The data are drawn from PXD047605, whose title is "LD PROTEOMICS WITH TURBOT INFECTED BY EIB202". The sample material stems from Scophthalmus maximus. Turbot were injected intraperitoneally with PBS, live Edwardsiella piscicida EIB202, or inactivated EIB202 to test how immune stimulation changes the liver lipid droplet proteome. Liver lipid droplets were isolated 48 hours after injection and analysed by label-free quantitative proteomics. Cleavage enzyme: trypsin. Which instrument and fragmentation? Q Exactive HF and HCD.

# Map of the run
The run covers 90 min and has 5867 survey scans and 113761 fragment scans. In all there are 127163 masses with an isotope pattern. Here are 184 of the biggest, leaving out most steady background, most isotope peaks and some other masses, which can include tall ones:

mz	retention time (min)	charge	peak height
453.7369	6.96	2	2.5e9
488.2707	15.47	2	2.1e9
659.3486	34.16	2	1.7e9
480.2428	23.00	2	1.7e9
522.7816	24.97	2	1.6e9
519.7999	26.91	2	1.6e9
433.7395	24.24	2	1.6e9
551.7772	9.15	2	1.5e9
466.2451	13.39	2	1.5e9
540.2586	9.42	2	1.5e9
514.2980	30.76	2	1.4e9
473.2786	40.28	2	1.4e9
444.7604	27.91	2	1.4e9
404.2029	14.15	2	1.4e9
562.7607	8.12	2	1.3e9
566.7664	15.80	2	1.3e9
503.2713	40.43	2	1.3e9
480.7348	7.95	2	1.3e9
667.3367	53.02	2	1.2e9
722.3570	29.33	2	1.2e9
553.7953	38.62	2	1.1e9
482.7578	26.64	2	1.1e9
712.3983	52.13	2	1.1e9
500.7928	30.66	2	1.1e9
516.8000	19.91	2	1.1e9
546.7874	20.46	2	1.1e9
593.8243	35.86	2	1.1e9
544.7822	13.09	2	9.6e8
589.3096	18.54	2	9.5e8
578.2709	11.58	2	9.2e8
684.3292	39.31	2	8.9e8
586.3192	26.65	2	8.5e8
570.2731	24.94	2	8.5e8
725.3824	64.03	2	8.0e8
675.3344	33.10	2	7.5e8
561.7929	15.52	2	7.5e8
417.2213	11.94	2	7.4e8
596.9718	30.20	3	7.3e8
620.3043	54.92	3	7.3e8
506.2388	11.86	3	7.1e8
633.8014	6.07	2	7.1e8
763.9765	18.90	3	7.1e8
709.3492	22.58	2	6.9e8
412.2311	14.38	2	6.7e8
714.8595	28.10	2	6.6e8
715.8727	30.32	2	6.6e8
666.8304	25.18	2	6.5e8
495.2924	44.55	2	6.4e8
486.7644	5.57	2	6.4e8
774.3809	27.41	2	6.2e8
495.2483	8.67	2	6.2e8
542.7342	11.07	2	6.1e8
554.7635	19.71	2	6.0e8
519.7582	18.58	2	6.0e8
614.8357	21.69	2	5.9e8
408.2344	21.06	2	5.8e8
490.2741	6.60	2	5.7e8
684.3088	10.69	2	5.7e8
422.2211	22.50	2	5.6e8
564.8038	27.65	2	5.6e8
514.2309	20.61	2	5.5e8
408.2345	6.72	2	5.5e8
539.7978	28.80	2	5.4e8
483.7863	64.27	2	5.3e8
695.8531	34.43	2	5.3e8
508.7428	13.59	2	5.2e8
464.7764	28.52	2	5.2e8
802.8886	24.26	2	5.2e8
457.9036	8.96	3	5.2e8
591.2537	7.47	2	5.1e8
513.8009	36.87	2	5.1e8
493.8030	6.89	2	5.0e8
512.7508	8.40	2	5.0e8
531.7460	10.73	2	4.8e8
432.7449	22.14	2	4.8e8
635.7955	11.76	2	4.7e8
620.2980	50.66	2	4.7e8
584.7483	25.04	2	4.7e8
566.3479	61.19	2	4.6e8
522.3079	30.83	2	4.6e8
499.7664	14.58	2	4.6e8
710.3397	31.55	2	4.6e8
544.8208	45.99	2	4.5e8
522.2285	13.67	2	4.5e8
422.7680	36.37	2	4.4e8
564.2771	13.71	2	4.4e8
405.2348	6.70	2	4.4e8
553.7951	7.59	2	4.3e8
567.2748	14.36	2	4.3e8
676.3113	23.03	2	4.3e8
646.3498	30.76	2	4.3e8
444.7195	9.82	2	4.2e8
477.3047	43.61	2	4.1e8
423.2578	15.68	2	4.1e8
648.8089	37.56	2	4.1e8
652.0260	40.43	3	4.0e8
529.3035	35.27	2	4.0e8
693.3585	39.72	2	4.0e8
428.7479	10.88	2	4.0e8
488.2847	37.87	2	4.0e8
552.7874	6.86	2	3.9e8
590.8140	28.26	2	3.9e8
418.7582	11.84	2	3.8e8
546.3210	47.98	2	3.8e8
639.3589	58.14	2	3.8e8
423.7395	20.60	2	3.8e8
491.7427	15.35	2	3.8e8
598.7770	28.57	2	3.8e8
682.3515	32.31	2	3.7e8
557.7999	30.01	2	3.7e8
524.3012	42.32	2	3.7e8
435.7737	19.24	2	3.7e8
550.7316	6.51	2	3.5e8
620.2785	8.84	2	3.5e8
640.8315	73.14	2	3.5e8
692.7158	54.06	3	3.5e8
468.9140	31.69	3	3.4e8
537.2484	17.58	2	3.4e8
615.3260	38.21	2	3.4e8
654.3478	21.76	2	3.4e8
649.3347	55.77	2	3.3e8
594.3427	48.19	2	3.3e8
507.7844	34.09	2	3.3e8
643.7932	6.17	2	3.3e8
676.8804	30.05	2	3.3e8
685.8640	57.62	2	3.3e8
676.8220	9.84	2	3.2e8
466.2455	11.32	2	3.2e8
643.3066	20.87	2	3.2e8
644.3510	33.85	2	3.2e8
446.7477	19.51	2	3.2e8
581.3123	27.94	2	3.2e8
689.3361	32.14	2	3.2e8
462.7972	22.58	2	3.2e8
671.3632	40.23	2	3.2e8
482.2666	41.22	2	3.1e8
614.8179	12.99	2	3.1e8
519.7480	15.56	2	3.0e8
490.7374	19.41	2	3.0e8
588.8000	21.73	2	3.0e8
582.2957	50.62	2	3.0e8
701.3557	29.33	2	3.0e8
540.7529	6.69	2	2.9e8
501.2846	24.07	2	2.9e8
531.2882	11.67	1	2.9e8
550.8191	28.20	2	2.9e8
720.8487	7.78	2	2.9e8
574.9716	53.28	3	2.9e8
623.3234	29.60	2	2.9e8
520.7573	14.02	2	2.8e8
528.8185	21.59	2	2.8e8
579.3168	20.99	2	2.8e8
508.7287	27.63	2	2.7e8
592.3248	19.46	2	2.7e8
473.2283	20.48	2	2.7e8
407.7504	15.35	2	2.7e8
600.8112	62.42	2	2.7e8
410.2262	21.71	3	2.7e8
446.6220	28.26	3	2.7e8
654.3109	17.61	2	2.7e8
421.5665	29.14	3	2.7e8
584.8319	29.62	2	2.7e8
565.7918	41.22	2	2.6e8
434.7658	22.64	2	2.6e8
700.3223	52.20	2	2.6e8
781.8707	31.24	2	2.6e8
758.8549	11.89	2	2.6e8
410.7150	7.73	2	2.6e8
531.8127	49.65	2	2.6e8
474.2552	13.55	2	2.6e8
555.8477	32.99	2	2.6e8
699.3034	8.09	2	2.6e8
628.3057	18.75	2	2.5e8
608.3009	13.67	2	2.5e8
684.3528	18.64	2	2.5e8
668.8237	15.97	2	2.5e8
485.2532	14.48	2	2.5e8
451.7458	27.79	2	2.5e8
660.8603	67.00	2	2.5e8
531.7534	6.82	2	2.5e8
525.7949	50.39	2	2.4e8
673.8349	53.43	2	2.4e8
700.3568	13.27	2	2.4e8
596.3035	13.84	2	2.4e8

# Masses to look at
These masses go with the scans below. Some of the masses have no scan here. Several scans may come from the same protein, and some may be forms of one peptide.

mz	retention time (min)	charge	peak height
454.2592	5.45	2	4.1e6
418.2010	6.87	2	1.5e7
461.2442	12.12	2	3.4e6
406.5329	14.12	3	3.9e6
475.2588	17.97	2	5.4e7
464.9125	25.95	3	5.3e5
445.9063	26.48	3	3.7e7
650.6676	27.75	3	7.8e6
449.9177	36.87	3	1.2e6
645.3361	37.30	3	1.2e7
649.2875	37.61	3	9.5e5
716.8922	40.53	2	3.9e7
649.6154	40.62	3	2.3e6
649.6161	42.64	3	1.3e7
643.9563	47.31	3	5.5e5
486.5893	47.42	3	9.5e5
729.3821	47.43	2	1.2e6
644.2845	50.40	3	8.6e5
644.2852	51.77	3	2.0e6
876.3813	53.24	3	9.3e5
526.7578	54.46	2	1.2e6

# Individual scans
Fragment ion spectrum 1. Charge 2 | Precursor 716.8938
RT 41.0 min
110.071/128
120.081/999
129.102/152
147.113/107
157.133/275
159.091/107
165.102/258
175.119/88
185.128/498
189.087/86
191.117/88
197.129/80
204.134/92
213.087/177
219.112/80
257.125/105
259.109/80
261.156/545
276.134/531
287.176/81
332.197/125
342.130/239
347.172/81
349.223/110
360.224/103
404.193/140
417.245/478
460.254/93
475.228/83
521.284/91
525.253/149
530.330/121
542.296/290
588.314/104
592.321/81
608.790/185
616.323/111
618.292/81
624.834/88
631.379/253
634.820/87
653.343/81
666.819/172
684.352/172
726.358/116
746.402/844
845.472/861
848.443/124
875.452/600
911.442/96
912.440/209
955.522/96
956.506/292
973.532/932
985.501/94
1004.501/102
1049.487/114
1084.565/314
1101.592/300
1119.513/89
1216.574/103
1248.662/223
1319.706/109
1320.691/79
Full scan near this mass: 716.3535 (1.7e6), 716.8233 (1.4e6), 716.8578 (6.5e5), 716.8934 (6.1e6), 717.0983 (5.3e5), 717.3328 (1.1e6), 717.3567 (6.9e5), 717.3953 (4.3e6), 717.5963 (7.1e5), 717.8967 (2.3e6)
Fragment assignments: 147.113: y1, 204.134: y2, 261.156: y3, 360.224: y4, 417.245: y5, 530.330: y6, 631.379: y7, 746.402: y8, 845.472: y9, 973.532: y10, 1101.592: y11, 1248.662: y12, 624.834: y12²⁺, 1319.706: y13, 185.128: b2, 332.197: b3, 460.254: b4, 588.314: b5, 129.102: y1-H2O, 955.522: y10-H2O, 956.506: y10-NH3, 1084.565: y11-NH3, 542.296: y11-H2O²⁺, 616.323: y12-NH3²⁺, 157.133: a2, 191.117: int. AF-CO, 219.112: int. AF, 257.125: int. QQ, 276.134: int. FQ, 347.172: int. AFQ, 404.193: int. FQQ, 475.228: int. AFQQ, 120.081: imm(F)
What it could be:
1. IAFQQVDTIGVGGK (prob. 99%)
Likely also present: DTPDEPWAFQAR [z=2] - 175.119: y1, 521.284: y4, 592.321: y5, 875.452: y7, 1004.501: y8, 1216.574: y10

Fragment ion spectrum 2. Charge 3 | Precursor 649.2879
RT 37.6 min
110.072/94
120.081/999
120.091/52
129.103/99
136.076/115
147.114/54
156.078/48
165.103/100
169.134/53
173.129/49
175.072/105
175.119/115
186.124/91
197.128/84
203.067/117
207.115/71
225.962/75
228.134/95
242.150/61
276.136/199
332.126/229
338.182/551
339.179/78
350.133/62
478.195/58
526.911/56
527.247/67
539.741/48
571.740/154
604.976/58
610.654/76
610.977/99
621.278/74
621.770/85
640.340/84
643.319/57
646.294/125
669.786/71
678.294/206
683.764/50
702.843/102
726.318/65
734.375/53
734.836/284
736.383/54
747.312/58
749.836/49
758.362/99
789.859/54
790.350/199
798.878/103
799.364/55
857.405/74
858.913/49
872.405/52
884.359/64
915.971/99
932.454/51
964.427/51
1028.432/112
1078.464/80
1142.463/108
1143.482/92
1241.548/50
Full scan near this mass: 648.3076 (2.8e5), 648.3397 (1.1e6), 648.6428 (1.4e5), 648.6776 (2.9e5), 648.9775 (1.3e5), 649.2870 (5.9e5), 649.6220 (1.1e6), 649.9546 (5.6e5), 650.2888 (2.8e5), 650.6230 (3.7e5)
Fragment assignments: 175.119: y1, 338.182: y2, 747.312: y5, 884.359: y6, 1028.432: y8, 1142.463: y9, 571.740: y9²⁺, 1241.548: y10, 621.278: y10²⁺, 678.294: y11²⁺, 734.836: y12²⁺, 798.878: y13²⁺, 872.405: y14²⁺, 203.067: b2, 350.133: b3, 478.195: b4, 964.427: y8-CH4SO, 539.741: y9-CH4SO²⁺, 646.294: y11-CH4SO²⁺, 669.786: y11-NH3²⁺, 702.843: y12-CH4SO²⁺, 726.318: y12-NH3²⁺, 789.859: y13-H2O²⁺, 790.350: y13-NH3²⁺, 332.126: b3-H2O, 175.072: a2, 228.134: int. LN, 242.150: int. QL, 276.136: int. FQ, 110.072: imm(H), 120.081: imm(F), 136.076: imm(Y)
What it could be:
1. DSFQLNVNGSHFM[+15.9949]DYR (prob. 99%)

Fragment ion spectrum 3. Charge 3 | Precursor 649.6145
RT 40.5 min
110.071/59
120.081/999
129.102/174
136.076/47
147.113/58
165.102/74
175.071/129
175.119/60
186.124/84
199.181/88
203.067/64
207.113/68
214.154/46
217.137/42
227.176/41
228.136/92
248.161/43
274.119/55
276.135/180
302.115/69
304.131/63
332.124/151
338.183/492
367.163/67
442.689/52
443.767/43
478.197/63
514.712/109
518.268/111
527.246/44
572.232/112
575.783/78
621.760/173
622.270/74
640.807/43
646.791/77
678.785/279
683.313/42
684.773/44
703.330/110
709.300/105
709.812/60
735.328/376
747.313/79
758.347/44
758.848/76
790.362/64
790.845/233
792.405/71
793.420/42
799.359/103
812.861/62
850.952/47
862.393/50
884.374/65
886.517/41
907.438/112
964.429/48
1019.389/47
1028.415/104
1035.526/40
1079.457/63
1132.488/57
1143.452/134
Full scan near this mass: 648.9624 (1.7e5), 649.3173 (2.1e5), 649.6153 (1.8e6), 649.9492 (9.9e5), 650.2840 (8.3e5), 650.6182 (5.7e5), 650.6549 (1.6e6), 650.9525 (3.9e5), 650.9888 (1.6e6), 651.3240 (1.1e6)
Relative to scan 2, the neutral mass is about 0.98 Da heavier. Recurring here: that scan's b2, b4, y1, y2, y5, y6 and y8. Shifted by that mass, divided by the ion's charge: scan 2's y9 to 1143.452, y9²⁺ to 572.232, y10²⁺ to 621.760, y11²⁺ to 678.785, y12²⁺ to 735.328.
Fragment assignments: 175.119: y1, 338.183: y2, 747.313: y5, 884.374: y6, 442.689: y6²⁺, 1028.415: y8, 514.712: y8²⁺, 1143.452: y9, 572.232: y9²⁺, 621.760: y10²⁺, 678.785: y11²⁺, 735.328: y12²⁺, 799.359: y13²⁺, 203.067: b2, 478.197: b4, 683.313: y5-CH4SO, 964.429: y8-CH4SO, 1079.457: y9-CH4SO, 646.791: y11-CH4SO²⁺, 703.330: y12-CH4SO²⁺, 790.845: y13-NH3²⁺, 332.124: b3-H2O, 175.071: a2, 228.136: int. LN, 276.135: int. FQ, 110.071: imm(H), 120.081: imm(F), 136.076: imm(Y)
What it could be:
1. DSFQLNVN[+0.9840]GSHFM[+15.9949]DYR (prob. 99%)

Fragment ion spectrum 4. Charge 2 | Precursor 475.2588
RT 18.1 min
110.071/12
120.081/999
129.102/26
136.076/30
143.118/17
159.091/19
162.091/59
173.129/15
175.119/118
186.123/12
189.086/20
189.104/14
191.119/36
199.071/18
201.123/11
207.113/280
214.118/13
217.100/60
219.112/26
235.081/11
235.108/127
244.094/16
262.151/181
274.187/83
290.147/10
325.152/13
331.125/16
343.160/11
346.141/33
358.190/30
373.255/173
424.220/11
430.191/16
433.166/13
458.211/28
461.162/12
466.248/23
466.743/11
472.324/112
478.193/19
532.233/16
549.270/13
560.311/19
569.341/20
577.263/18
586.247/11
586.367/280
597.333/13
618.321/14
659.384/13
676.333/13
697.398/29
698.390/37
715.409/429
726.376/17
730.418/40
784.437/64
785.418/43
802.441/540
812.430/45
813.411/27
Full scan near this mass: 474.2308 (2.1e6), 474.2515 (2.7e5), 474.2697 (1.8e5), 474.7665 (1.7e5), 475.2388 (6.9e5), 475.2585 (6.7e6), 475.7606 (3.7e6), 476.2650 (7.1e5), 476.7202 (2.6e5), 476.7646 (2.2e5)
Fragment assignments: 175.119: y1, 274.187: y2, 373.255: y3, 472.324: y4, 586.367: y5, 715.409: y6, 802.441: y7, 235.108: b2, 478.193: b4, 577.263: b5, 676.333: b6, 569.341: y5-NH3, 697.398: y6-H2O, 698.390: y6-NH3, 784.437: y7-H2O, 785.418: y7-NH3, 217.100: b2-H2O, 346.141: b3-H2O, 461.162: b4-NH3, 207.113: a2, 549.270: a5, 466.743: prec-NH3²⁺, 186.123: int. NV-CO, 214.118: int. NV, 244.094: int. EN, 325.152: int. ENV-H2O, 331.125: int. SEN, 343.160: int. ENV, 430.191: int. SENV, 120.081: imm(F)
What it could be:
1. FSENVVVR (prob. 99%)

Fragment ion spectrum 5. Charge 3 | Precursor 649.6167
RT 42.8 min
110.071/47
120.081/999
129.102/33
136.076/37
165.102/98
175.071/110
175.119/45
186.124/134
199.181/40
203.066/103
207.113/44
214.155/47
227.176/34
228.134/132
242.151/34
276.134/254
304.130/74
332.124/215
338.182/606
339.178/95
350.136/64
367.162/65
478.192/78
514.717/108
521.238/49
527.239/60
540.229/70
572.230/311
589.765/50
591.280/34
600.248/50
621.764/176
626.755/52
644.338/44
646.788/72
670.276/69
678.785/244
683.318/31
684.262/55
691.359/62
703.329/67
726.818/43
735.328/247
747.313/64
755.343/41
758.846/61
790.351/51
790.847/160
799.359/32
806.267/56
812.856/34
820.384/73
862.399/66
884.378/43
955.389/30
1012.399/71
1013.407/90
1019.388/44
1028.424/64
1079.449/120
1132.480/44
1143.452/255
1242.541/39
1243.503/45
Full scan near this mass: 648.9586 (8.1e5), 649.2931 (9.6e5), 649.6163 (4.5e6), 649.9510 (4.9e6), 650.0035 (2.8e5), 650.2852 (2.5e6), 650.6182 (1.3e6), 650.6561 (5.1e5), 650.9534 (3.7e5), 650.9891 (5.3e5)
Same precursor as scan 3, but 2 min later. Shared peaks include scan 3's y8, y8²⁺, y9, y9²⁺, y10²⁺, y11²⁺, y12²⁺ and y13²⁺.
Fragment assignments: 175.119: y1, 338.182: y2, 600.248: y4, 747.313: y5, 884.378: y6, 1028.424: y8, 514.717: y8²⁺, 1143.452: y9, 572.230: y9²⁺, 621.764: y10²⁺, 678.785: y11²⁺, 735.328: y12²⁺, 799.359: y13²⁺, 203.066: b2, 350.136: b3, 478.192: b4, 591.280: b5, 683.318: y5-CH4SO, 1079.449: y9-CH4SO, 540.229: y9-CH4SO²⁺, 589.765: y10-CH4SO²⁺, 646.788: y11-CH4SO²⁺, 670.276: y11-NH3²⁺, 703.329: y12-CH4SO²⁺, 726.818: y12-NH3²⁺, 790.351: y13-H2O²⁺, 790.847: y13-NH3²⁺, 332.124: b3-H2O, 175.071: a2, 214.155: int. QL-CO, 228.134: int. LN, 242.151: int. QL, 276.134: int. FQ, 110.071: imm(H), 120.081: imm(F), 136.076: imm(Y)
What it could be:
1. DSFQLNVN[+0.9840]GSHFM[+15.9949]DYR (prob. 99%)

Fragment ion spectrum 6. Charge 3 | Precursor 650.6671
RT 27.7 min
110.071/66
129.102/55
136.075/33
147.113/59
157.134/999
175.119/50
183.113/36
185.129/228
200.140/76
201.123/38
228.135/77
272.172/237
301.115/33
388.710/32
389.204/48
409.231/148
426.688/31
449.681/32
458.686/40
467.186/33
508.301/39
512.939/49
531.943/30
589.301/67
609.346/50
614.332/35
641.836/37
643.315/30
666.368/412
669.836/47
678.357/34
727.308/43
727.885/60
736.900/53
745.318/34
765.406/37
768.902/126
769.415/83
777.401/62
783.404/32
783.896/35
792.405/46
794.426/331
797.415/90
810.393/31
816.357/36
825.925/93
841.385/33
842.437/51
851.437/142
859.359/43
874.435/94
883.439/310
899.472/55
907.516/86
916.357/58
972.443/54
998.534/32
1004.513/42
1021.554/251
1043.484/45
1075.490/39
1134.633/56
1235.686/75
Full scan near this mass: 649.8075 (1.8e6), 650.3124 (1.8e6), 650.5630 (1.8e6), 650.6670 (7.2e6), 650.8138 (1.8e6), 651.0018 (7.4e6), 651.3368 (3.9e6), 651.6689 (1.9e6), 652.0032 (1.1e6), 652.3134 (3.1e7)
Fragment assignments: 175.119: y1, 272.172: y2, 409.231: y3, 508.301: y4, 609.346: y5, 666.368: y6, 794.426: y7, 907.516: y8, 1021.554: y9, 1134.633: y10, 1235.686: y11, 768.902: y14²⁺, 797.415: y15²⁺, 825.925: y16²⁺, 883.439: y17²⁺, 185.129: b2, 816.357: b9, 1043.484: b11, 777.401: y7-NH3, 388.710: y7-H2O²⁺, 389.204: y7-NH3²⁺, 736.900: y14-CH4SO²⁺, 851.437: y17-CH4SO²⁺, 874.435: y17-H2O²⁺, 157.134: a2, 183.113: int. TV-H2O, 200.140: int. IN-CO, 201.123: int. TV, 228.135: int. IN, 110.071: imm(H)
What it could be:
1. AIN[+0.9840]GGPGM[+15.9949]TINIQGTVHPR (prob. 60%)
2. AIN[+0.9840]GGP[+15.9949]GMTINIQGTVHPR (prob. 40%)

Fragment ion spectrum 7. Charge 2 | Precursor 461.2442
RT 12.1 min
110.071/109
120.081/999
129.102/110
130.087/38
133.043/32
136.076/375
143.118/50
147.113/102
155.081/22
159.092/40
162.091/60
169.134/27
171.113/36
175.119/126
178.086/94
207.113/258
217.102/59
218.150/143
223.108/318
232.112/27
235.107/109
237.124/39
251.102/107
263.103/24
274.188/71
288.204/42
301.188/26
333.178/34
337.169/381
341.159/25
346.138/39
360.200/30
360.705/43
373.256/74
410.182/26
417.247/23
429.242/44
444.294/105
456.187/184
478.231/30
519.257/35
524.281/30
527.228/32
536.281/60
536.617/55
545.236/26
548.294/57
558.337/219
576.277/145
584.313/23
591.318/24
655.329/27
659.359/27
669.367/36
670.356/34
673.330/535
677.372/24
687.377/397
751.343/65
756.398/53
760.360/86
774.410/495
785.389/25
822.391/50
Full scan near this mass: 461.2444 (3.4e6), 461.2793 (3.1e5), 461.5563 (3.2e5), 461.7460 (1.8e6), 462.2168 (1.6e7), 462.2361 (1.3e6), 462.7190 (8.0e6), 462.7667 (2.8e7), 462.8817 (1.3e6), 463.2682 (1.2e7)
Fragment assignments: 175.119: y1, 274.188: y2, 373.256: y3, 444.294: y4, 558.337: y5, 687.377: y6, 774.410: y7, 235.107: b2, 669.367: y6-H2O, 670.356: y6-NH3, 756.398: y7-H2O, 346.138: b3-H2O, 207.113: a2, 143.118: int. AV-CO, 171.113: int. AV, 120.081: imm(F)
What it could be:
1. FSENAVVR (prob. 99%)
Likely also present: YSPGWDAK [z=2] - 147.113: y1, 218.150: y2, 251.102: b2, 333.178: y3, 519.257: y4, 576.277: y5, 673.330: y6, 760.360: y7

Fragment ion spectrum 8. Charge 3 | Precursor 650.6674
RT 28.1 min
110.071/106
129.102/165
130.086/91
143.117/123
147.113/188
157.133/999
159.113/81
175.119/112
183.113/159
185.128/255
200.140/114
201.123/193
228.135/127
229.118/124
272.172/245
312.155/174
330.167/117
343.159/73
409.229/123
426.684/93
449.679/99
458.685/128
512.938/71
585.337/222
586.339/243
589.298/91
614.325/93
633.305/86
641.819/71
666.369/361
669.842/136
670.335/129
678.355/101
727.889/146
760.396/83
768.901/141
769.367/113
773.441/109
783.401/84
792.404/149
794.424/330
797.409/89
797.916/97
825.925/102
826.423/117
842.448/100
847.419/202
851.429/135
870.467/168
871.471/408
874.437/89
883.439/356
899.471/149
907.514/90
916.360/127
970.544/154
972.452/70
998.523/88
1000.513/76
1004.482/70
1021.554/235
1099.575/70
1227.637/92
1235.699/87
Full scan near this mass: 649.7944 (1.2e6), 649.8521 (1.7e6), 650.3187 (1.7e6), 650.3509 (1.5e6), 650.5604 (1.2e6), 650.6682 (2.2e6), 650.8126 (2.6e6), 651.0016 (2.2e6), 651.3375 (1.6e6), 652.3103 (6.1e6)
Fragment assignments: 175.119: y1, 272.172: y2, 409.229: y3, 666.369: y6, 794.424: y7, 907.514: y8, 1021.554: y9, 1235.699: y11, 768.901: y14²⁺, 797.409: y15²⁺, 825.925: y16²⁺, 883.439: y17²⁺, 185.128: b2, 760.396: y14-NH3²⁺, 874.437: y17-H2O²⁺, 157.133: a2, 343.159: int. IN[+0.9840]GG, 110.071: imm(H), 797.916: y15²⁺ 13C, 826.423: y16²⁺ 13C
What it could be:
1. AIN[+0.9840]GGPGM[+15.9949]TINIQGTVHPR (prob. 65%)
2. AIN[+0.9840]GGP[+15.9949]GMTINIQGTVHPR (prob. 35%)

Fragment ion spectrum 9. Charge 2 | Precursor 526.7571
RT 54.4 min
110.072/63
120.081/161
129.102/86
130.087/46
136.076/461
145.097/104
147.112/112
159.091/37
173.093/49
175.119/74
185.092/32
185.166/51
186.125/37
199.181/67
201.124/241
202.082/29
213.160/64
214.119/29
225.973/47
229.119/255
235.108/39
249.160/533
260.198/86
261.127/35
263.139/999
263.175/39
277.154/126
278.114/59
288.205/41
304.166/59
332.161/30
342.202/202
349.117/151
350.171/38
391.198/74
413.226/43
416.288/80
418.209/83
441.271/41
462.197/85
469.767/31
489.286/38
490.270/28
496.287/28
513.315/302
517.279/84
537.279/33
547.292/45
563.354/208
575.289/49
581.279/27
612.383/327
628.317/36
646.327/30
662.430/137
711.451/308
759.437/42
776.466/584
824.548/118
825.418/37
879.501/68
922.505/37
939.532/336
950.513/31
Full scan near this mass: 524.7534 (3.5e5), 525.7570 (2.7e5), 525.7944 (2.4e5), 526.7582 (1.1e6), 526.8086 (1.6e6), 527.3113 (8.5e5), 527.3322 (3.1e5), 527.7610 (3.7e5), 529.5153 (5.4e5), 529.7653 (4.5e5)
Fragment assignments: 263.139: y2, 350.171: y3, 202.082: b2, 349.117: b3, 462.197: b4, 575.289: b5, 646.327: b6, 332.161: y3-H2O, 628.317: b6-H2O, 547.292: a5, 120.081: imm(F)
What it could be:
1. NSM[+15.9949]LLAGSPF (prob. 99%)

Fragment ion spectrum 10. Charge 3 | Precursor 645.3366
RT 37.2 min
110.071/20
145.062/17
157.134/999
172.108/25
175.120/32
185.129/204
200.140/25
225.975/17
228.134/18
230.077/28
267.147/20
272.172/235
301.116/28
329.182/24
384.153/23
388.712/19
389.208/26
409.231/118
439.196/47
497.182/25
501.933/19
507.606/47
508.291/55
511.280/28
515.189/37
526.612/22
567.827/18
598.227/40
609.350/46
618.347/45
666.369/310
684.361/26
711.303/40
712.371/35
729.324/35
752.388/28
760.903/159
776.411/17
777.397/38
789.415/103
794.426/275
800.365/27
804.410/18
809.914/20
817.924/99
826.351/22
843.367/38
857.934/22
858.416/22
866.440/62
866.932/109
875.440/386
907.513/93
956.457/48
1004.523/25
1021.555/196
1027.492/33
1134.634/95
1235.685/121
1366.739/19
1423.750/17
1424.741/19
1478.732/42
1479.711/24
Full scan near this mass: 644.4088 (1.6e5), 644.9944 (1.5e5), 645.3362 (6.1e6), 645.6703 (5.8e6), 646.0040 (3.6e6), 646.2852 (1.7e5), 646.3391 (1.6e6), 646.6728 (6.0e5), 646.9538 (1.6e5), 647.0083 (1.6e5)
Fragment assignments: 175.120: y1, 272.172: y2, 409.231: y3, 609.350: y5, 666.369: y6, 794.426: y7, 907.513: y8, 1021.555: y9, 511.280: y9²⁺, 1134.634: y10, 567.827: y10²⁺, 1235.685: y11, 618.347: y11²⁺, 1366.739: y12, 1423.750: y13, 712.371: y13²⁺, 760.903: y14²⁺, 789.415: y15²⁺, 817.924: y16²⁺, 875.440: y17²⁺, 185.129: b2, 800.365: b9, 1027.492: b11, 776.411: y7-H2O, 777.397: y7-NH3, 388.712: y7-H2O²⁺, 389.208: y7-NH3²⁺, 1004.523: y9-NH3, 752.388: y14-NH3²⁺, 866.440: y17-H2O²⁺, 866.932: y17-NH3²⁺, 157.134: a2, 200.140: int. IN-CO, 228.134: int. IN, 230.077: int. N[+0.9840]GG, 329.182: int. TIN, 110.071: imm(H)
What it could be:
1. AIN[+0.9840]GGPGMTINIQGTVHPR (prob. 99%)

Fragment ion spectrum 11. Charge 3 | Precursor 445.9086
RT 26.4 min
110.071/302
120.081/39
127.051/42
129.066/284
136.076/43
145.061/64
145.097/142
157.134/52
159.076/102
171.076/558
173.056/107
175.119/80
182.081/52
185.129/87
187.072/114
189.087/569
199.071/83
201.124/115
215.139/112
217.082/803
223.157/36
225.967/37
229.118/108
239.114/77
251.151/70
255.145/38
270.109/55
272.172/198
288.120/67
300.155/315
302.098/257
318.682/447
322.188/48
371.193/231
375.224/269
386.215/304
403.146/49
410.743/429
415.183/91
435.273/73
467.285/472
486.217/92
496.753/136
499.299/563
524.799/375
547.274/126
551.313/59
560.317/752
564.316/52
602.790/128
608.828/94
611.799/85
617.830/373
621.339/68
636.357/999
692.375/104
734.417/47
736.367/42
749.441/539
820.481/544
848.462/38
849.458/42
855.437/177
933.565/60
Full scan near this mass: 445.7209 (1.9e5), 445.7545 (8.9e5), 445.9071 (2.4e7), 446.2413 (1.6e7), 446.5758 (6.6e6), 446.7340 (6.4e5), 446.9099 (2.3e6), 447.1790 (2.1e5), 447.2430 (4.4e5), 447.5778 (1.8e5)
Fragment assignments: 175.119: y1, 272.172: y2, 386.215: y3, 499.299: y4, 636.357: y5, 318.682: y5²⁺, 749.441: y6, 375.224: y6²⁺, 820.481: y7, 410.743: y7²⁺, 933.565: y8, 467.285: y8²⁺, 524.799: y9²⁺, 560.317: y10²⁺, 617.830: y11²⁺, 217.082: b2, 288.120: b3, 403.146: b4, 255.145: y2-NH3, 551.313: y10-H2O²⁺, 608.828: y11-H2O²⁺, 199.071: b2-H2O, 270.109: b3-H2O, 189.087: a2, 157.134: int. IA-CO, 159.076: int. DA-CO, 185.129: int. IA, 187.072: int. DA, 201.124: int. DI-CO, 223.157: int. LH-CO, 229.118: int. DI, 251.151: int. LH, 300.155: int. ADI, 302.098: int. DAD, 322.188: int. ALH, 371.193: int. ADIA, 415.183: int. DADI, 435.273: int. IALH, 110.071: imm(H)
What it could be:
1. TDADIALHINPR (prob. 90%)

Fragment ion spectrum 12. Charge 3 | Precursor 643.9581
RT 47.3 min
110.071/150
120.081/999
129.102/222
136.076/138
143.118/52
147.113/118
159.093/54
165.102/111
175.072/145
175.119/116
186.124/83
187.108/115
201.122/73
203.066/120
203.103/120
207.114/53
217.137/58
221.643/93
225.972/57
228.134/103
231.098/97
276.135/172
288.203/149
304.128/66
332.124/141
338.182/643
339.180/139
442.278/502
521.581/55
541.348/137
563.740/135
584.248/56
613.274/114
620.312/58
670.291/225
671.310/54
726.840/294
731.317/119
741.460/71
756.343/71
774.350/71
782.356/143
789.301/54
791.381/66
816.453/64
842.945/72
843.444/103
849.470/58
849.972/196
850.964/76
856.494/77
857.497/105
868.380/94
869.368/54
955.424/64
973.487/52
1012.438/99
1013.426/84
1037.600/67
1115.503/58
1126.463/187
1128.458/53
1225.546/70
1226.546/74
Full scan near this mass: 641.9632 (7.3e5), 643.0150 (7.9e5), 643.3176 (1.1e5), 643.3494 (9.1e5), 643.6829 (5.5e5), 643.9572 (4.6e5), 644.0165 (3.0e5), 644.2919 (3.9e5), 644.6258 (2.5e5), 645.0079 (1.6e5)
Compared with scan 2, the neutral mass is about 15.99 Da lighter. The peaks in common include scan 2's b2, y1 and y2. Moved by the same mass, divided by the ion's charge: scan 2's y5 to 731.317, y6 to 868.380, y8 to 1012.438, y9 to 1126.463, y9²⁺ to 563.740.
Fragment assignments: 175.119: y1, 338.182: y2, 584.248: y4, 731.317: y5, 868.380: y6, 955.424: y7, 1012.438: y8, 1126.463: y9, 563.740: y9²⁺, 1225.546: y10, 613.274: y10²⁺, 670.291: y11²⁺, 726.840: y12²⁺, 203.066: b2, 782.356: y13-NH3²⁺, 332.124: b3-H2O, 869.368: b15-H2O²⁺, 175.072: a2, 228.134: int. LN, 276.135: int. FQ, 110.071: imm(H), 120.081: imm(F), 136.076: imm(Y), 1226.546: y10 13C
What it could be:
1. DSFQLNVNGSHFMDYR (prob. 99%)

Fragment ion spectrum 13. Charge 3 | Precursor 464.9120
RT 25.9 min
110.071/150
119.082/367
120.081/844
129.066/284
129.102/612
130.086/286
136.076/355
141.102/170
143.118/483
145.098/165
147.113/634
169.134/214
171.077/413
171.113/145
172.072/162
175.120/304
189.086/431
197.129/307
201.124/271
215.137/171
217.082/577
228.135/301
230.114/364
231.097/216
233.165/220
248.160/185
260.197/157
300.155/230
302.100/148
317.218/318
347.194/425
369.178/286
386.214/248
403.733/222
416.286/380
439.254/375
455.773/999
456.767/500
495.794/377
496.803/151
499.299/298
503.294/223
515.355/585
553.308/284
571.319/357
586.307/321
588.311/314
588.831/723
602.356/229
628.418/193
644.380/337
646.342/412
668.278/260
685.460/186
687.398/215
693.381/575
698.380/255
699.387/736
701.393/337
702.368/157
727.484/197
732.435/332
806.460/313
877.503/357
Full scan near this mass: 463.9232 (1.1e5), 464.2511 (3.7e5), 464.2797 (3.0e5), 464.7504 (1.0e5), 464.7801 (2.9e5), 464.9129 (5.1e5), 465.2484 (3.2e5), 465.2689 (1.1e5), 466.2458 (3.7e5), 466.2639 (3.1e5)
Against scan 11, the neutral mass is about 57.01 Da heavier. Recurring here: scan 11's b2, y1, y3 and y4. Shifted by that mass, divided by the ion's charge: scan 11's y5 to 693.381, y5²⁺ to 347.194, y6 to 806.460, y6²⁺ to 403.733, y7 to 877.503.
Fragment assignments: 175.120: y1, 386.214: y3, 499.299: y4, 693.381: y5, 347.194: y5²⁺, 806.460: y6, 403.733: y6²⁺, 877.503: y7, 439.254: y7²⁺, 495.794: y8²⁺, 553.308: y9²⁺, 588.831: y10²⁺, 646.342: y11²⁺, 217.082: b2, 189.086: a2, 300.155: int. ADI, 302.100: int. DAD, 110.071: imm(H)
What it could be:
1. TDADIALH[+57.0215]INPR (prob. 90%)

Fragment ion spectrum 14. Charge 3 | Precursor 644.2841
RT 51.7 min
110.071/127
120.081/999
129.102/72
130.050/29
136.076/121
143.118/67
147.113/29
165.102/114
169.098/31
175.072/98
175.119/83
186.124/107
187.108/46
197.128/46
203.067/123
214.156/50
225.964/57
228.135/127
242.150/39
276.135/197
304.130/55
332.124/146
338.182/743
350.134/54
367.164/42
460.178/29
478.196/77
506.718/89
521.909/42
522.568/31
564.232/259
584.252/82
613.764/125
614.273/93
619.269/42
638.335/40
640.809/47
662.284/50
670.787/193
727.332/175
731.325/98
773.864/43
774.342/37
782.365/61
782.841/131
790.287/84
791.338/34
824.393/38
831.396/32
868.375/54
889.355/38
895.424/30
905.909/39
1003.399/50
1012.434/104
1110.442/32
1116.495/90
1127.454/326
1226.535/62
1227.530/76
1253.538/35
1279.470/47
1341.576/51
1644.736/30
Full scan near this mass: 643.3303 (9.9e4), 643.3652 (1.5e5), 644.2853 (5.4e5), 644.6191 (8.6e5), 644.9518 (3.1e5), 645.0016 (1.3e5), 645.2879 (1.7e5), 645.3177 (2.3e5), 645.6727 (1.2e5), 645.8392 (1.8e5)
Compared with scan 12, the neutral mass is about 0.98 Da heavier. The peaks in common include scan 12's b2, y1, y2, y4, y5, y6 and y8. Moved by the same mass, divided by the ion's charge: scan 12's y9 to 1127.454, y9²⁺ to 564.232, y10 to 1226.535, y10²⁺ to 613.764, y11²⁺ to 670.787.
Fragment assignments: 175.119: y1, 338.182: y2, 584.252: y4, 731.325: y5, 868.375: y6, 1012.434: y8, 506.718: y8²⁺, 1127.454: y9, 564.232: y9²⁺, 1226.535: y10, 613.764: y10²⁺, 670.787: y11²⁺, 727.332: y12²⁺, 203.067: b2, 350.134: b3, 478.196: b4, 1110.442: y9-NH3, 662.284: y11-NH3²⁺, 782.365: y13-H2O²⁺, 782.841: y13-NH3²⁺, 332.124: b3-H2O, 460.178: b4-H2O, 175.072: a2, 214.156: int. QL-CO, 228.135: int. LN, 242.150: int. QL, 276.135: int. FQ, 110.071: imm(H), 120.081: imm(F), 136.076: imm(Y), 1227.530: y10 13C
What it could be:
1. DSFQLNVN[+0.9840]GSHFMDYR (prob. 99%)

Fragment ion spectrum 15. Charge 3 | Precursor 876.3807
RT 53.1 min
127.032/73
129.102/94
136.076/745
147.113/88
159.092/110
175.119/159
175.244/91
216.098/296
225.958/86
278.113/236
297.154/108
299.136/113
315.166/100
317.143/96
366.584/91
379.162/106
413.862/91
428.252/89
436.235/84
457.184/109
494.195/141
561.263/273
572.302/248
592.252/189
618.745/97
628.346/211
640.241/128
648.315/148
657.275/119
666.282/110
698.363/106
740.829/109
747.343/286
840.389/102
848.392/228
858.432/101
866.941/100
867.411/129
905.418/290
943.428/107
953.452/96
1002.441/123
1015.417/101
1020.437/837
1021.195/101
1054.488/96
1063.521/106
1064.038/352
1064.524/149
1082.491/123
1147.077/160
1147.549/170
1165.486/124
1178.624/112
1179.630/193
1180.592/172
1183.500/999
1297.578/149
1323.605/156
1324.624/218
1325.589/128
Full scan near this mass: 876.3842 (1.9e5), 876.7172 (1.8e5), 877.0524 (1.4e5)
Fragment assignments: 175.119: y1, 561.263: y5, 747.343: y6, 848.392: y7, 905.418: y8, 1020.437: y9, 1183.500: y10, 592.252: y10²⁺, 278.113: b2, 379.162: b3, 1015.417: b8, 1165.486: y10-H2O, 216.098: int. NT, 297.154: int. VTN-H2O, 299.136: int. TNT-H2O, 315.166: int. VTN, 317.143: int. TNT, 136.076: imm(Y), 159.092: imm(W)
What it could be:
1. YNTDYC[+57.0215]VVTNTLYN[+0.9840]GTWGAEER (prob. 90%)

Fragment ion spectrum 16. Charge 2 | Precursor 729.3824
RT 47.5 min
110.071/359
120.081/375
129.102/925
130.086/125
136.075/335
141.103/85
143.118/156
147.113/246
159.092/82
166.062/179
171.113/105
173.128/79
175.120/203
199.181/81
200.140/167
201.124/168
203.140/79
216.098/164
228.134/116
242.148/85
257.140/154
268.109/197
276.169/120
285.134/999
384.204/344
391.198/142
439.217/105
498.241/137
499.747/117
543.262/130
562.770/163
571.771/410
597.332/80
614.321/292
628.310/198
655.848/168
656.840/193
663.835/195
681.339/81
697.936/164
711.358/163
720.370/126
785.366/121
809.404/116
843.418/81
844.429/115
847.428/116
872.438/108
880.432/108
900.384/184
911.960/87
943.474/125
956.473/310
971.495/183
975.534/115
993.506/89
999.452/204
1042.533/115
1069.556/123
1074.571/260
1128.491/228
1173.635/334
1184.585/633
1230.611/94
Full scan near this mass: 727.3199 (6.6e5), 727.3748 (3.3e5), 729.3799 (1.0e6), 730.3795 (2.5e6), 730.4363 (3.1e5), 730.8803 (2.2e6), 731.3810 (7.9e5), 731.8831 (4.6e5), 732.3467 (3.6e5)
Fragment assignments: 203.140: y2, 597.332: y6, 847.428: y8, 1074.571: y10, 1173.635: y11, 655.848: y12²⁺, 285.134: b2, 384.204: b3, 498.241: b4, 499.747: b8²⁺, 543.262: b9²⁺, 571.771: b10²⁺, 628.310: b11²⁺, 663.835: b12²⁺, 681.339: b6-NH3, 843.418: b7-H2O, 562.770: b10-H2O²⁺, 257.140: a2, 720.370: prec-H2O²⁺, 143.118: int. GI-CO, 171.113: int. GI, 173.128: int. LS-CO, 200.140: int. NL-CO, 201.124: int. LS, 228.134: int. NL, 242.148: int. GIA, 110.071: imm(H), 120.081: imm(F), 136.075: imm(Y)
What it could be:
1. FHVNLSYHSGIAL (prob. 99%)

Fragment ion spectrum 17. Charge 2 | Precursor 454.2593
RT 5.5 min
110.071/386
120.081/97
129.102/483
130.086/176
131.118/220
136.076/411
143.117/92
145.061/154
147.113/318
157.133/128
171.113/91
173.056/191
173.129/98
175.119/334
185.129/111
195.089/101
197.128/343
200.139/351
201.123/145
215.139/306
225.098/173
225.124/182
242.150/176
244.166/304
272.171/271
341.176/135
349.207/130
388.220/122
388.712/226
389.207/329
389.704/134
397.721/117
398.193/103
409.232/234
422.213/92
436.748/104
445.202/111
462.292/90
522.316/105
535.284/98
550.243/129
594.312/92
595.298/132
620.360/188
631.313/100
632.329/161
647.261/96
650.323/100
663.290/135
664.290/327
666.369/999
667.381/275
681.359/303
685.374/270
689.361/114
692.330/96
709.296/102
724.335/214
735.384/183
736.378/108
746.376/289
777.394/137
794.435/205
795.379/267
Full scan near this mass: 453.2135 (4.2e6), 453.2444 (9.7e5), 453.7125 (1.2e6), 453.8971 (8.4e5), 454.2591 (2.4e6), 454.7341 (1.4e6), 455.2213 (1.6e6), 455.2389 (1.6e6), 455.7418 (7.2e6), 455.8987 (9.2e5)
Against scan 10, the neutral mass is about 1026.48 Da lighter. Recurring here: scan 10's y1, y2, y3, y6 and y7.
Fragment assignments: 175.119: y1, 272.171: y2, 409.232: y3, 666.369: y6, 794.435: y7, 397.721: y7²⁺, 242.150: b2, 777.394: y7-NH3, 388.712: y7-H2O²⁺, 389.207: y7-NH3²⁺, 225.124: b2-NH3, 110.071: imm(H)
What it could be:
1. IQGTVHPR (prob. 95%)

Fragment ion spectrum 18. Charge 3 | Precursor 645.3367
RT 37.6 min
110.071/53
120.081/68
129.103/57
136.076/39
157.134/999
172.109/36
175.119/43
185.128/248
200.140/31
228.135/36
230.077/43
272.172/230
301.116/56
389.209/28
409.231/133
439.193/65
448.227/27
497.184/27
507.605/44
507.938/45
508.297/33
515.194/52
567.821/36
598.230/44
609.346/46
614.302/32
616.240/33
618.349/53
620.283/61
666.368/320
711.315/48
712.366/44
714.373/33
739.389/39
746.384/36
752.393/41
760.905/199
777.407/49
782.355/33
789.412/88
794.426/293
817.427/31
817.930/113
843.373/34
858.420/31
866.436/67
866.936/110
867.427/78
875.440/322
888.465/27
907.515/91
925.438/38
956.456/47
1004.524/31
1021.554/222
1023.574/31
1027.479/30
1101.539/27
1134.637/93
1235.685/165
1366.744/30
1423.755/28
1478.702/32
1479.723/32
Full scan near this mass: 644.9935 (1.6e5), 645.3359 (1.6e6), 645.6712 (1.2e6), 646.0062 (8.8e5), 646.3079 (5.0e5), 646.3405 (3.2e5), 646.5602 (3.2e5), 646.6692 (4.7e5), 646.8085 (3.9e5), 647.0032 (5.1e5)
Same precursor as scan 10 and at about the same time. The peaks in common include that scan's y11, y11²⁺, y12, y13, y14²⁺, y15²⁺, y16²⁺ and y17²⁺.
Fragment assignments: 175.119: y1, 272.172: y2, 409.231: y3, 508.297: y4, 609.346: y5, 666.368: y6, 794.426: y7, 907.515: y8, 1021.554: y9, 1134.637: y10, 567.821: y10²⁺, 1235.685: y11, 618.349: y11²⁺, 1366.744: y12, 1423.755: y13, 760.905: y14²⁺, 789.412: y15²⁺, 817.930: y16²⁺, 875.440: y17²⁺, 185.128: b2, 1027.479: b11, 777.407: y7-NH3, 389.209: y7-NH3²⁺, 1004.524: y9-NH3, 752.393: y14-NH3²⁺, 866.436: y17-H2O²⁺, 866.936: y17-NH3²⁺, 782.355: b9-H2O, 157.134: a2, 200.140: int. IN-CO, 228.135: int. IN, 230.077: int. N[+0.9840]GG, 110.071: imm(H)
What it could be:
1. AIN[+0.9840]GGPGMTINIQGTVHPR (prob. 99%)

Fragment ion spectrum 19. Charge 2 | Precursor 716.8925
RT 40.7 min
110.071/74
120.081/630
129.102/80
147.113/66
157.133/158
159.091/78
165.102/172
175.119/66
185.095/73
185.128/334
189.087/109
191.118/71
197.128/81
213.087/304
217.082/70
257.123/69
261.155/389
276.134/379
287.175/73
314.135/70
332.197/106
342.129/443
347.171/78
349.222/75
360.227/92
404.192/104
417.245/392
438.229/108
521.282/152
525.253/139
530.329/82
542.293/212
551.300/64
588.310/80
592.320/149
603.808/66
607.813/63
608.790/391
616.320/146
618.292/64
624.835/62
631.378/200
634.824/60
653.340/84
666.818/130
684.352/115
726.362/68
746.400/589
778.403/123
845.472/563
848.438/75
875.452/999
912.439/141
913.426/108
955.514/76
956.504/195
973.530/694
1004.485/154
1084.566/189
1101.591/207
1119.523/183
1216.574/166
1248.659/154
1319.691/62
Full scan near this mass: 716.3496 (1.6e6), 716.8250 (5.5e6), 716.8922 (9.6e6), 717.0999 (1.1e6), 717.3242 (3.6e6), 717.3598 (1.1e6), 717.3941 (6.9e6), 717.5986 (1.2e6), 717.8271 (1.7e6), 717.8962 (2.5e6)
Same precursor as scan 1 and at about the same time. Shared peaks include that scan's y7, y8, y9, y10, y11, y12, y12²⁺ and y13.
Fragment assignments: 147.113: y1, 261.155: y3, 360.227: y4, 417.245: y5, 530.329: y6, 631.378: y7, 746.400: y8, 845.472: y9, 973.530: y10, 1101.591: y11, 551.300: y11²⁺, 1248.659: y12, 624.835: y12²⁺, 1319.691: y13, 185.128: b2, 332.197: b3, 588.310: b5, 129.102: y1-H2O, 955.514: y10-H2O, 956.504: y10-NH3, 1084.566: y11-NH3, 542.293: y11-H2O²⁺, 616.320: y12-NH3²⁺, 157.133: a2, 257.123: int. QQ, 276.134: int. FQ, 347.171: int. AFQ, 404.192: int. FQQ, 120.081: imm(F)
What it could be:
1. IAFQQVDTIGVGGK (prob. 99%)
Likely also present: DTPDEPWAFQAR [z=2] - 175.119: y1, 217.082: b2, 314.135: b3, 521.282: y4, 592.320: y5, 778.403: y6, 875.452: y7, 1119.523: y9, 1216.574: y10

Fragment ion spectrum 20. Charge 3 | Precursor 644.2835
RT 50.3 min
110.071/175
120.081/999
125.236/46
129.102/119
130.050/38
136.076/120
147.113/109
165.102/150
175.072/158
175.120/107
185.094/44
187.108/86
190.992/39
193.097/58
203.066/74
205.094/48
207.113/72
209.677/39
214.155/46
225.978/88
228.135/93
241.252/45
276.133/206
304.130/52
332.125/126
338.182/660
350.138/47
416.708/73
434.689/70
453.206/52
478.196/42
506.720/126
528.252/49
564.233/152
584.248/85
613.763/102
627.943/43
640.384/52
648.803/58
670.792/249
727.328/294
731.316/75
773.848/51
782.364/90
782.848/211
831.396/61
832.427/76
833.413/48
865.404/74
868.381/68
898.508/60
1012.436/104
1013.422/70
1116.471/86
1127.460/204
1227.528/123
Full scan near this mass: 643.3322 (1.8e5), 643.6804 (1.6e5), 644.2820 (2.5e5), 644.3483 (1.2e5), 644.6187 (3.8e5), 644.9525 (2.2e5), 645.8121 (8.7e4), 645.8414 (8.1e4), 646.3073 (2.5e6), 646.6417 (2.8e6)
The same precursor as scan 14. The peaks in common include that scan's y6, y8, y8²⁺, y9, y9²⁺, y10²⁺, y11²⁺ and y12²⁺.
Fragment assignments: 175.120: y1, 338.182: y2, 453.206: y3, 584.248: y4, 731.316: y5, 868.381: y6, 434.689: y6²⁺, 1012.436: y8, 506.720: y8²⁺, 1127.460: y9, 564.233: y9²⁺, 613.763: y10²⁺, 670.792: y11²⁺, 727.328: y12²⁺, 203.066: b2, 350.138: b3, 478.196: b4, 782.364: y13-H2O²⁺, 782.848: y13-NH3²⁺, 332.125: b3-H2O, 175.072: a2, 228.135: int. LN, 276.133: int. FQ, 110.071: imm(H), 120.081: imm(F), 136.076: imm(Y)
What it could be:
1. DSFQLNVN[+0.9840]GSHFMDYR (prob. 99%)

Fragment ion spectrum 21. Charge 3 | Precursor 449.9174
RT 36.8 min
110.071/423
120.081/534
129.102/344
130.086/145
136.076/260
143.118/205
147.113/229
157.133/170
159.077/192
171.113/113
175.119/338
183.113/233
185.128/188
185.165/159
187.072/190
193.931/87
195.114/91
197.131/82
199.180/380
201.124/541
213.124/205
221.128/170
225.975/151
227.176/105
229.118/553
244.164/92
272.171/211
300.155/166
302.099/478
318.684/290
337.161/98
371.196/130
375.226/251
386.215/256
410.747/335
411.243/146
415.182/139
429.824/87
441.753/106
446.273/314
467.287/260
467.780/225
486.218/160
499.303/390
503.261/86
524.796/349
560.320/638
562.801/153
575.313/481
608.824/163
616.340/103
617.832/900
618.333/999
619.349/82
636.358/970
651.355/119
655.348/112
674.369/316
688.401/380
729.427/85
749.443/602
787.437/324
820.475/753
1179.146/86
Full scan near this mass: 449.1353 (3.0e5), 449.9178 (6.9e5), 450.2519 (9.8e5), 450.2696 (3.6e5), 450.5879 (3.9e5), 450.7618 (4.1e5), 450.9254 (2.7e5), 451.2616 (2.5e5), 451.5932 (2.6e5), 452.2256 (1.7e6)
Fragment assignments: 175.119: y1, 272.171: y2, 386.215: y3, 499.303: y4, 636.358: y5, 318.684: y5²⁺, 749.443: y6, 375.226: y6²⁺, 820.475: y7, 410.747: y7²⁺, 467.287: y8²⁺, 524.796: y9²⁺, 560.320: y10²⁺, 617.832: y11²⁺, 229.118: b2, 300.155: b3, 415.182: b4, 608.824: y11-H2O²⁺, 201.124: a2, 674.369: prec²⁺, 157.133: int. IA-CO, 159.077: int. DA-CO, 185.128: int. IA, 187.072: int. DA, 302.099: int. DAD, 110.071: imm(H), 618.333: y11²⁺ 13C
What it could be:
1. IDADIALHINPR (prob. 99%)

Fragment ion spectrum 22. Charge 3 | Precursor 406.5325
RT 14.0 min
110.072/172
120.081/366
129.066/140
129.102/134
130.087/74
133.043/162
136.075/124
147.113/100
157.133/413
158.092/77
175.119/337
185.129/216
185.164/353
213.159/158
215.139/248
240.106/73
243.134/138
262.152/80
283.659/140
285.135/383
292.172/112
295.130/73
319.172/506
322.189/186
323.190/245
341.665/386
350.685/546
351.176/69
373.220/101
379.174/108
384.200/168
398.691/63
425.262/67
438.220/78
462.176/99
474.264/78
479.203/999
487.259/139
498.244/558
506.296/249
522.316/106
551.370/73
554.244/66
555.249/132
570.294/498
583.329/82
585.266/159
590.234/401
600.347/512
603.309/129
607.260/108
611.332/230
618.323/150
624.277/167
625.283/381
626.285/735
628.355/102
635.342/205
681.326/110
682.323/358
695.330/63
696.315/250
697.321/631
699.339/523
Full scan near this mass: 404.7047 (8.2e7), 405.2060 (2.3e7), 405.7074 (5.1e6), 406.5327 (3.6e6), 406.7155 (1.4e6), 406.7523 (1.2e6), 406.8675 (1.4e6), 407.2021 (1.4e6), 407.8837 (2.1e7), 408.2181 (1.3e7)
Fragment assignments: 175.119: y1, 262.152: y2, 319.172: y3, 479.203: y4, 240.106: y4²⁺, 607.260: y5, 285.135: b2, 384.200: b3, 498.244: b4, 611.332: b5, 158.092: y1-NH3, 462.176: y4-NH3, 590.234: y5-NH3, 295.130: y5-H2O²⁺, 351.176: int. HVN, 110.072: imm(H), 120.081: imm(F), 133.043: imm(C(cam))
What it could be:
1. FHVNLQC[+57.0215]GSR (prob. 99%)

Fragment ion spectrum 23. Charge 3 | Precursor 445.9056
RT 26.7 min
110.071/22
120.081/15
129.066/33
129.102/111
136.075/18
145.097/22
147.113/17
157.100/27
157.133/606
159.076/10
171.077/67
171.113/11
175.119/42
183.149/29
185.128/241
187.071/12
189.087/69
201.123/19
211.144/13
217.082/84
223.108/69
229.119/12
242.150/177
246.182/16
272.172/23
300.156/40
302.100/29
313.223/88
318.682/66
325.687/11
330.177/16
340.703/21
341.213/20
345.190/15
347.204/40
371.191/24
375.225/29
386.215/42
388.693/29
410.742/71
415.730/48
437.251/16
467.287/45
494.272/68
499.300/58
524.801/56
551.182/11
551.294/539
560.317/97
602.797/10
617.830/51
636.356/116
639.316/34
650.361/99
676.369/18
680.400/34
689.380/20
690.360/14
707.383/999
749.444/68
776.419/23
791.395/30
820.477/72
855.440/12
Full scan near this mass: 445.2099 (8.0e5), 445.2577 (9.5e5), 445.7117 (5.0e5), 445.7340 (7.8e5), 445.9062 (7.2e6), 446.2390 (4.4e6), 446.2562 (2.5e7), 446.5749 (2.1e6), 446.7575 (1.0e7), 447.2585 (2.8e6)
Same precursor as scan 11 and at about the same time. Shared peaks include that scan's y6, y6²⁺, y7, y7²⁺, y8²⁺, y9²⁺, y10²⁺ and y11²⁺.
Fragment assignments: 175.119: y1, 272.172: y2, 386.215: y3, 499.300: y4, 636.356: y5, 318.682: y5²⁺, 749.444: y6, 375.225: y6²⁺, 820.477: y7, 410.742: y7²⁺, 467.287: y8²⁺, 524.801: y9²⁺, 560.317: y10²⁺, 617.830: y11²⁺, 217.082: b2, 189.087: a2, 300.156: int. ADI, 302.100: int. DAD, 371.191: int. ADIA, 110.071: imm(H)
What it could be:
1. TDADIALHINPR (prob. 99%)
Likely also present: AIGVGFATR [z=2] - 185.128: b2, 242.150: b3, 347.204: y3, 494.272: y4, 551.294: y5, 650.361: y6, 707.383: y7

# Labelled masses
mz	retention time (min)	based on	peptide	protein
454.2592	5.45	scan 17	IQGTVHPR	Putative kinase suppressor of Ras 1-like (A0A2U9B3D4)
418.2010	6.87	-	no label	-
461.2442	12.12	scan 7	FSENAVVR	a variant or close relative of Putative kinase suppressor of Ras 1-like (A0A2U9B3D4)
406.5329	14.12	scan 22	FHVNLQC[+57.0215]GSR	Putative kinase suppressor of Ras 1-like (A0A2U9B3D4)
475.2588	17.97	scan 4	FSENVVVR	Putative kinase suppressor of Ras 1-like (A0A2U9B3D4)
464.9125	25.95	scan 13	TDADIALH[+57.0215]INPR	Putative kinase suppressor of Ras 1-like (A0A2U9B3D4)
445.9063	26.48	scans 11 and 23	TDADIALHINPR	Putative kinase suppressor of Ras 1-like (A0A2U9B3D4)
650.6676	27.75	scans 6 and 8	AIN[+0.9840]GGPGM[+15.9949]TINIQGTVHPR (site uncertain)	Putative kinase suppressor of Ras 1-like (A0A2U9B3D4)
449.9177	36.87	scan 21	IDADIALHINPR	a variant or close relative of Putative kinase suppressor of Ras 1-like (A0A2U9B3D4)
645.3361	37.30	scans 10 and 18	AIN[+0.9840]GGPGMTINIQGTVHPR	Putative kinase suppressor of Ras 1-like (A0A2U9B3D4)
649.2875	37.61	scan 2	DSFQLNVNGSHFM[+15.9949]DYR	Putative kinase suppressor of Ras 1-like (A0A2U9B3D4)
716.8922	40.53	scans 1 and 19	IAFQQVDTIGVGGK	Putative kinase suppressor of Ras 1-like (A0A2U9B3D4)
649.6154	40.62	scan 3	DSFQLNVN[+0.9840]GSHFM[+15.9949]DYR	Putative kinase suppressor of Ras 1-like (A0A2U9B3D4)
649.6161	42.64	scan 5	DSFQLNVN[+0.9840]GSHFM[+15.9949]DYR	Putative kinase suppressor of Ras 1-like (A0A2U9B3D4)
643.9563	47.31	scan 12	DSFQLNVNGSHFMDYR	Putative kinase suppressor of Ras 1-like (A0A2U9B3D4)
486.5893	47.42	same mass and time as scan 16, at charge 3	FHVNLSYHSGIAL	Putative kinase suppressor of Ras 1-like (A0A2U9B3D4)
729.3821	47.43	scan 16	FHVNLSYHSGIAL	Putative kinase suppressor of Ras 1-like (A0A2U9B3D4)
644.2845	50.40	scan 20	DSFQLNVN[+0.9840]GSHFMDYR	Putative kinase suppressor of Ras 1-like (A0A2U9B3D4)
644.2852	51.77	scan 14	DSFQLNVN[+0.9840]GSHFMDYR	Putative kinase suppressor of Ras 1-like (A0A2U9B3D4)
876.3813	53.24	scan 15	YNTDYC[+57.0215]VVTNTLYN[+0.9840]GTWGAEER	Putative kinase suppressor of Ras 1-like (A0A2U9B3D4)
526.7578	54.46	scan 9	NSM[+15.9949]LLAGSPF	Putative kinase suppressor of Ras 1-like (A0A2U9B3D4)

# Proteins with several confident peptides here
- Scans 1, 2, 3, 4, 5, 6, 7, 8, 9, 10, 11, 12, 13, 14, 15, 16, 17, 18, 19, 20, 21, 22 and 23: 12 peptides of Putative kinase suppressor of Ras 1-like (SMAX5B_008393, A0A2U9B3D4) or of its close relatives.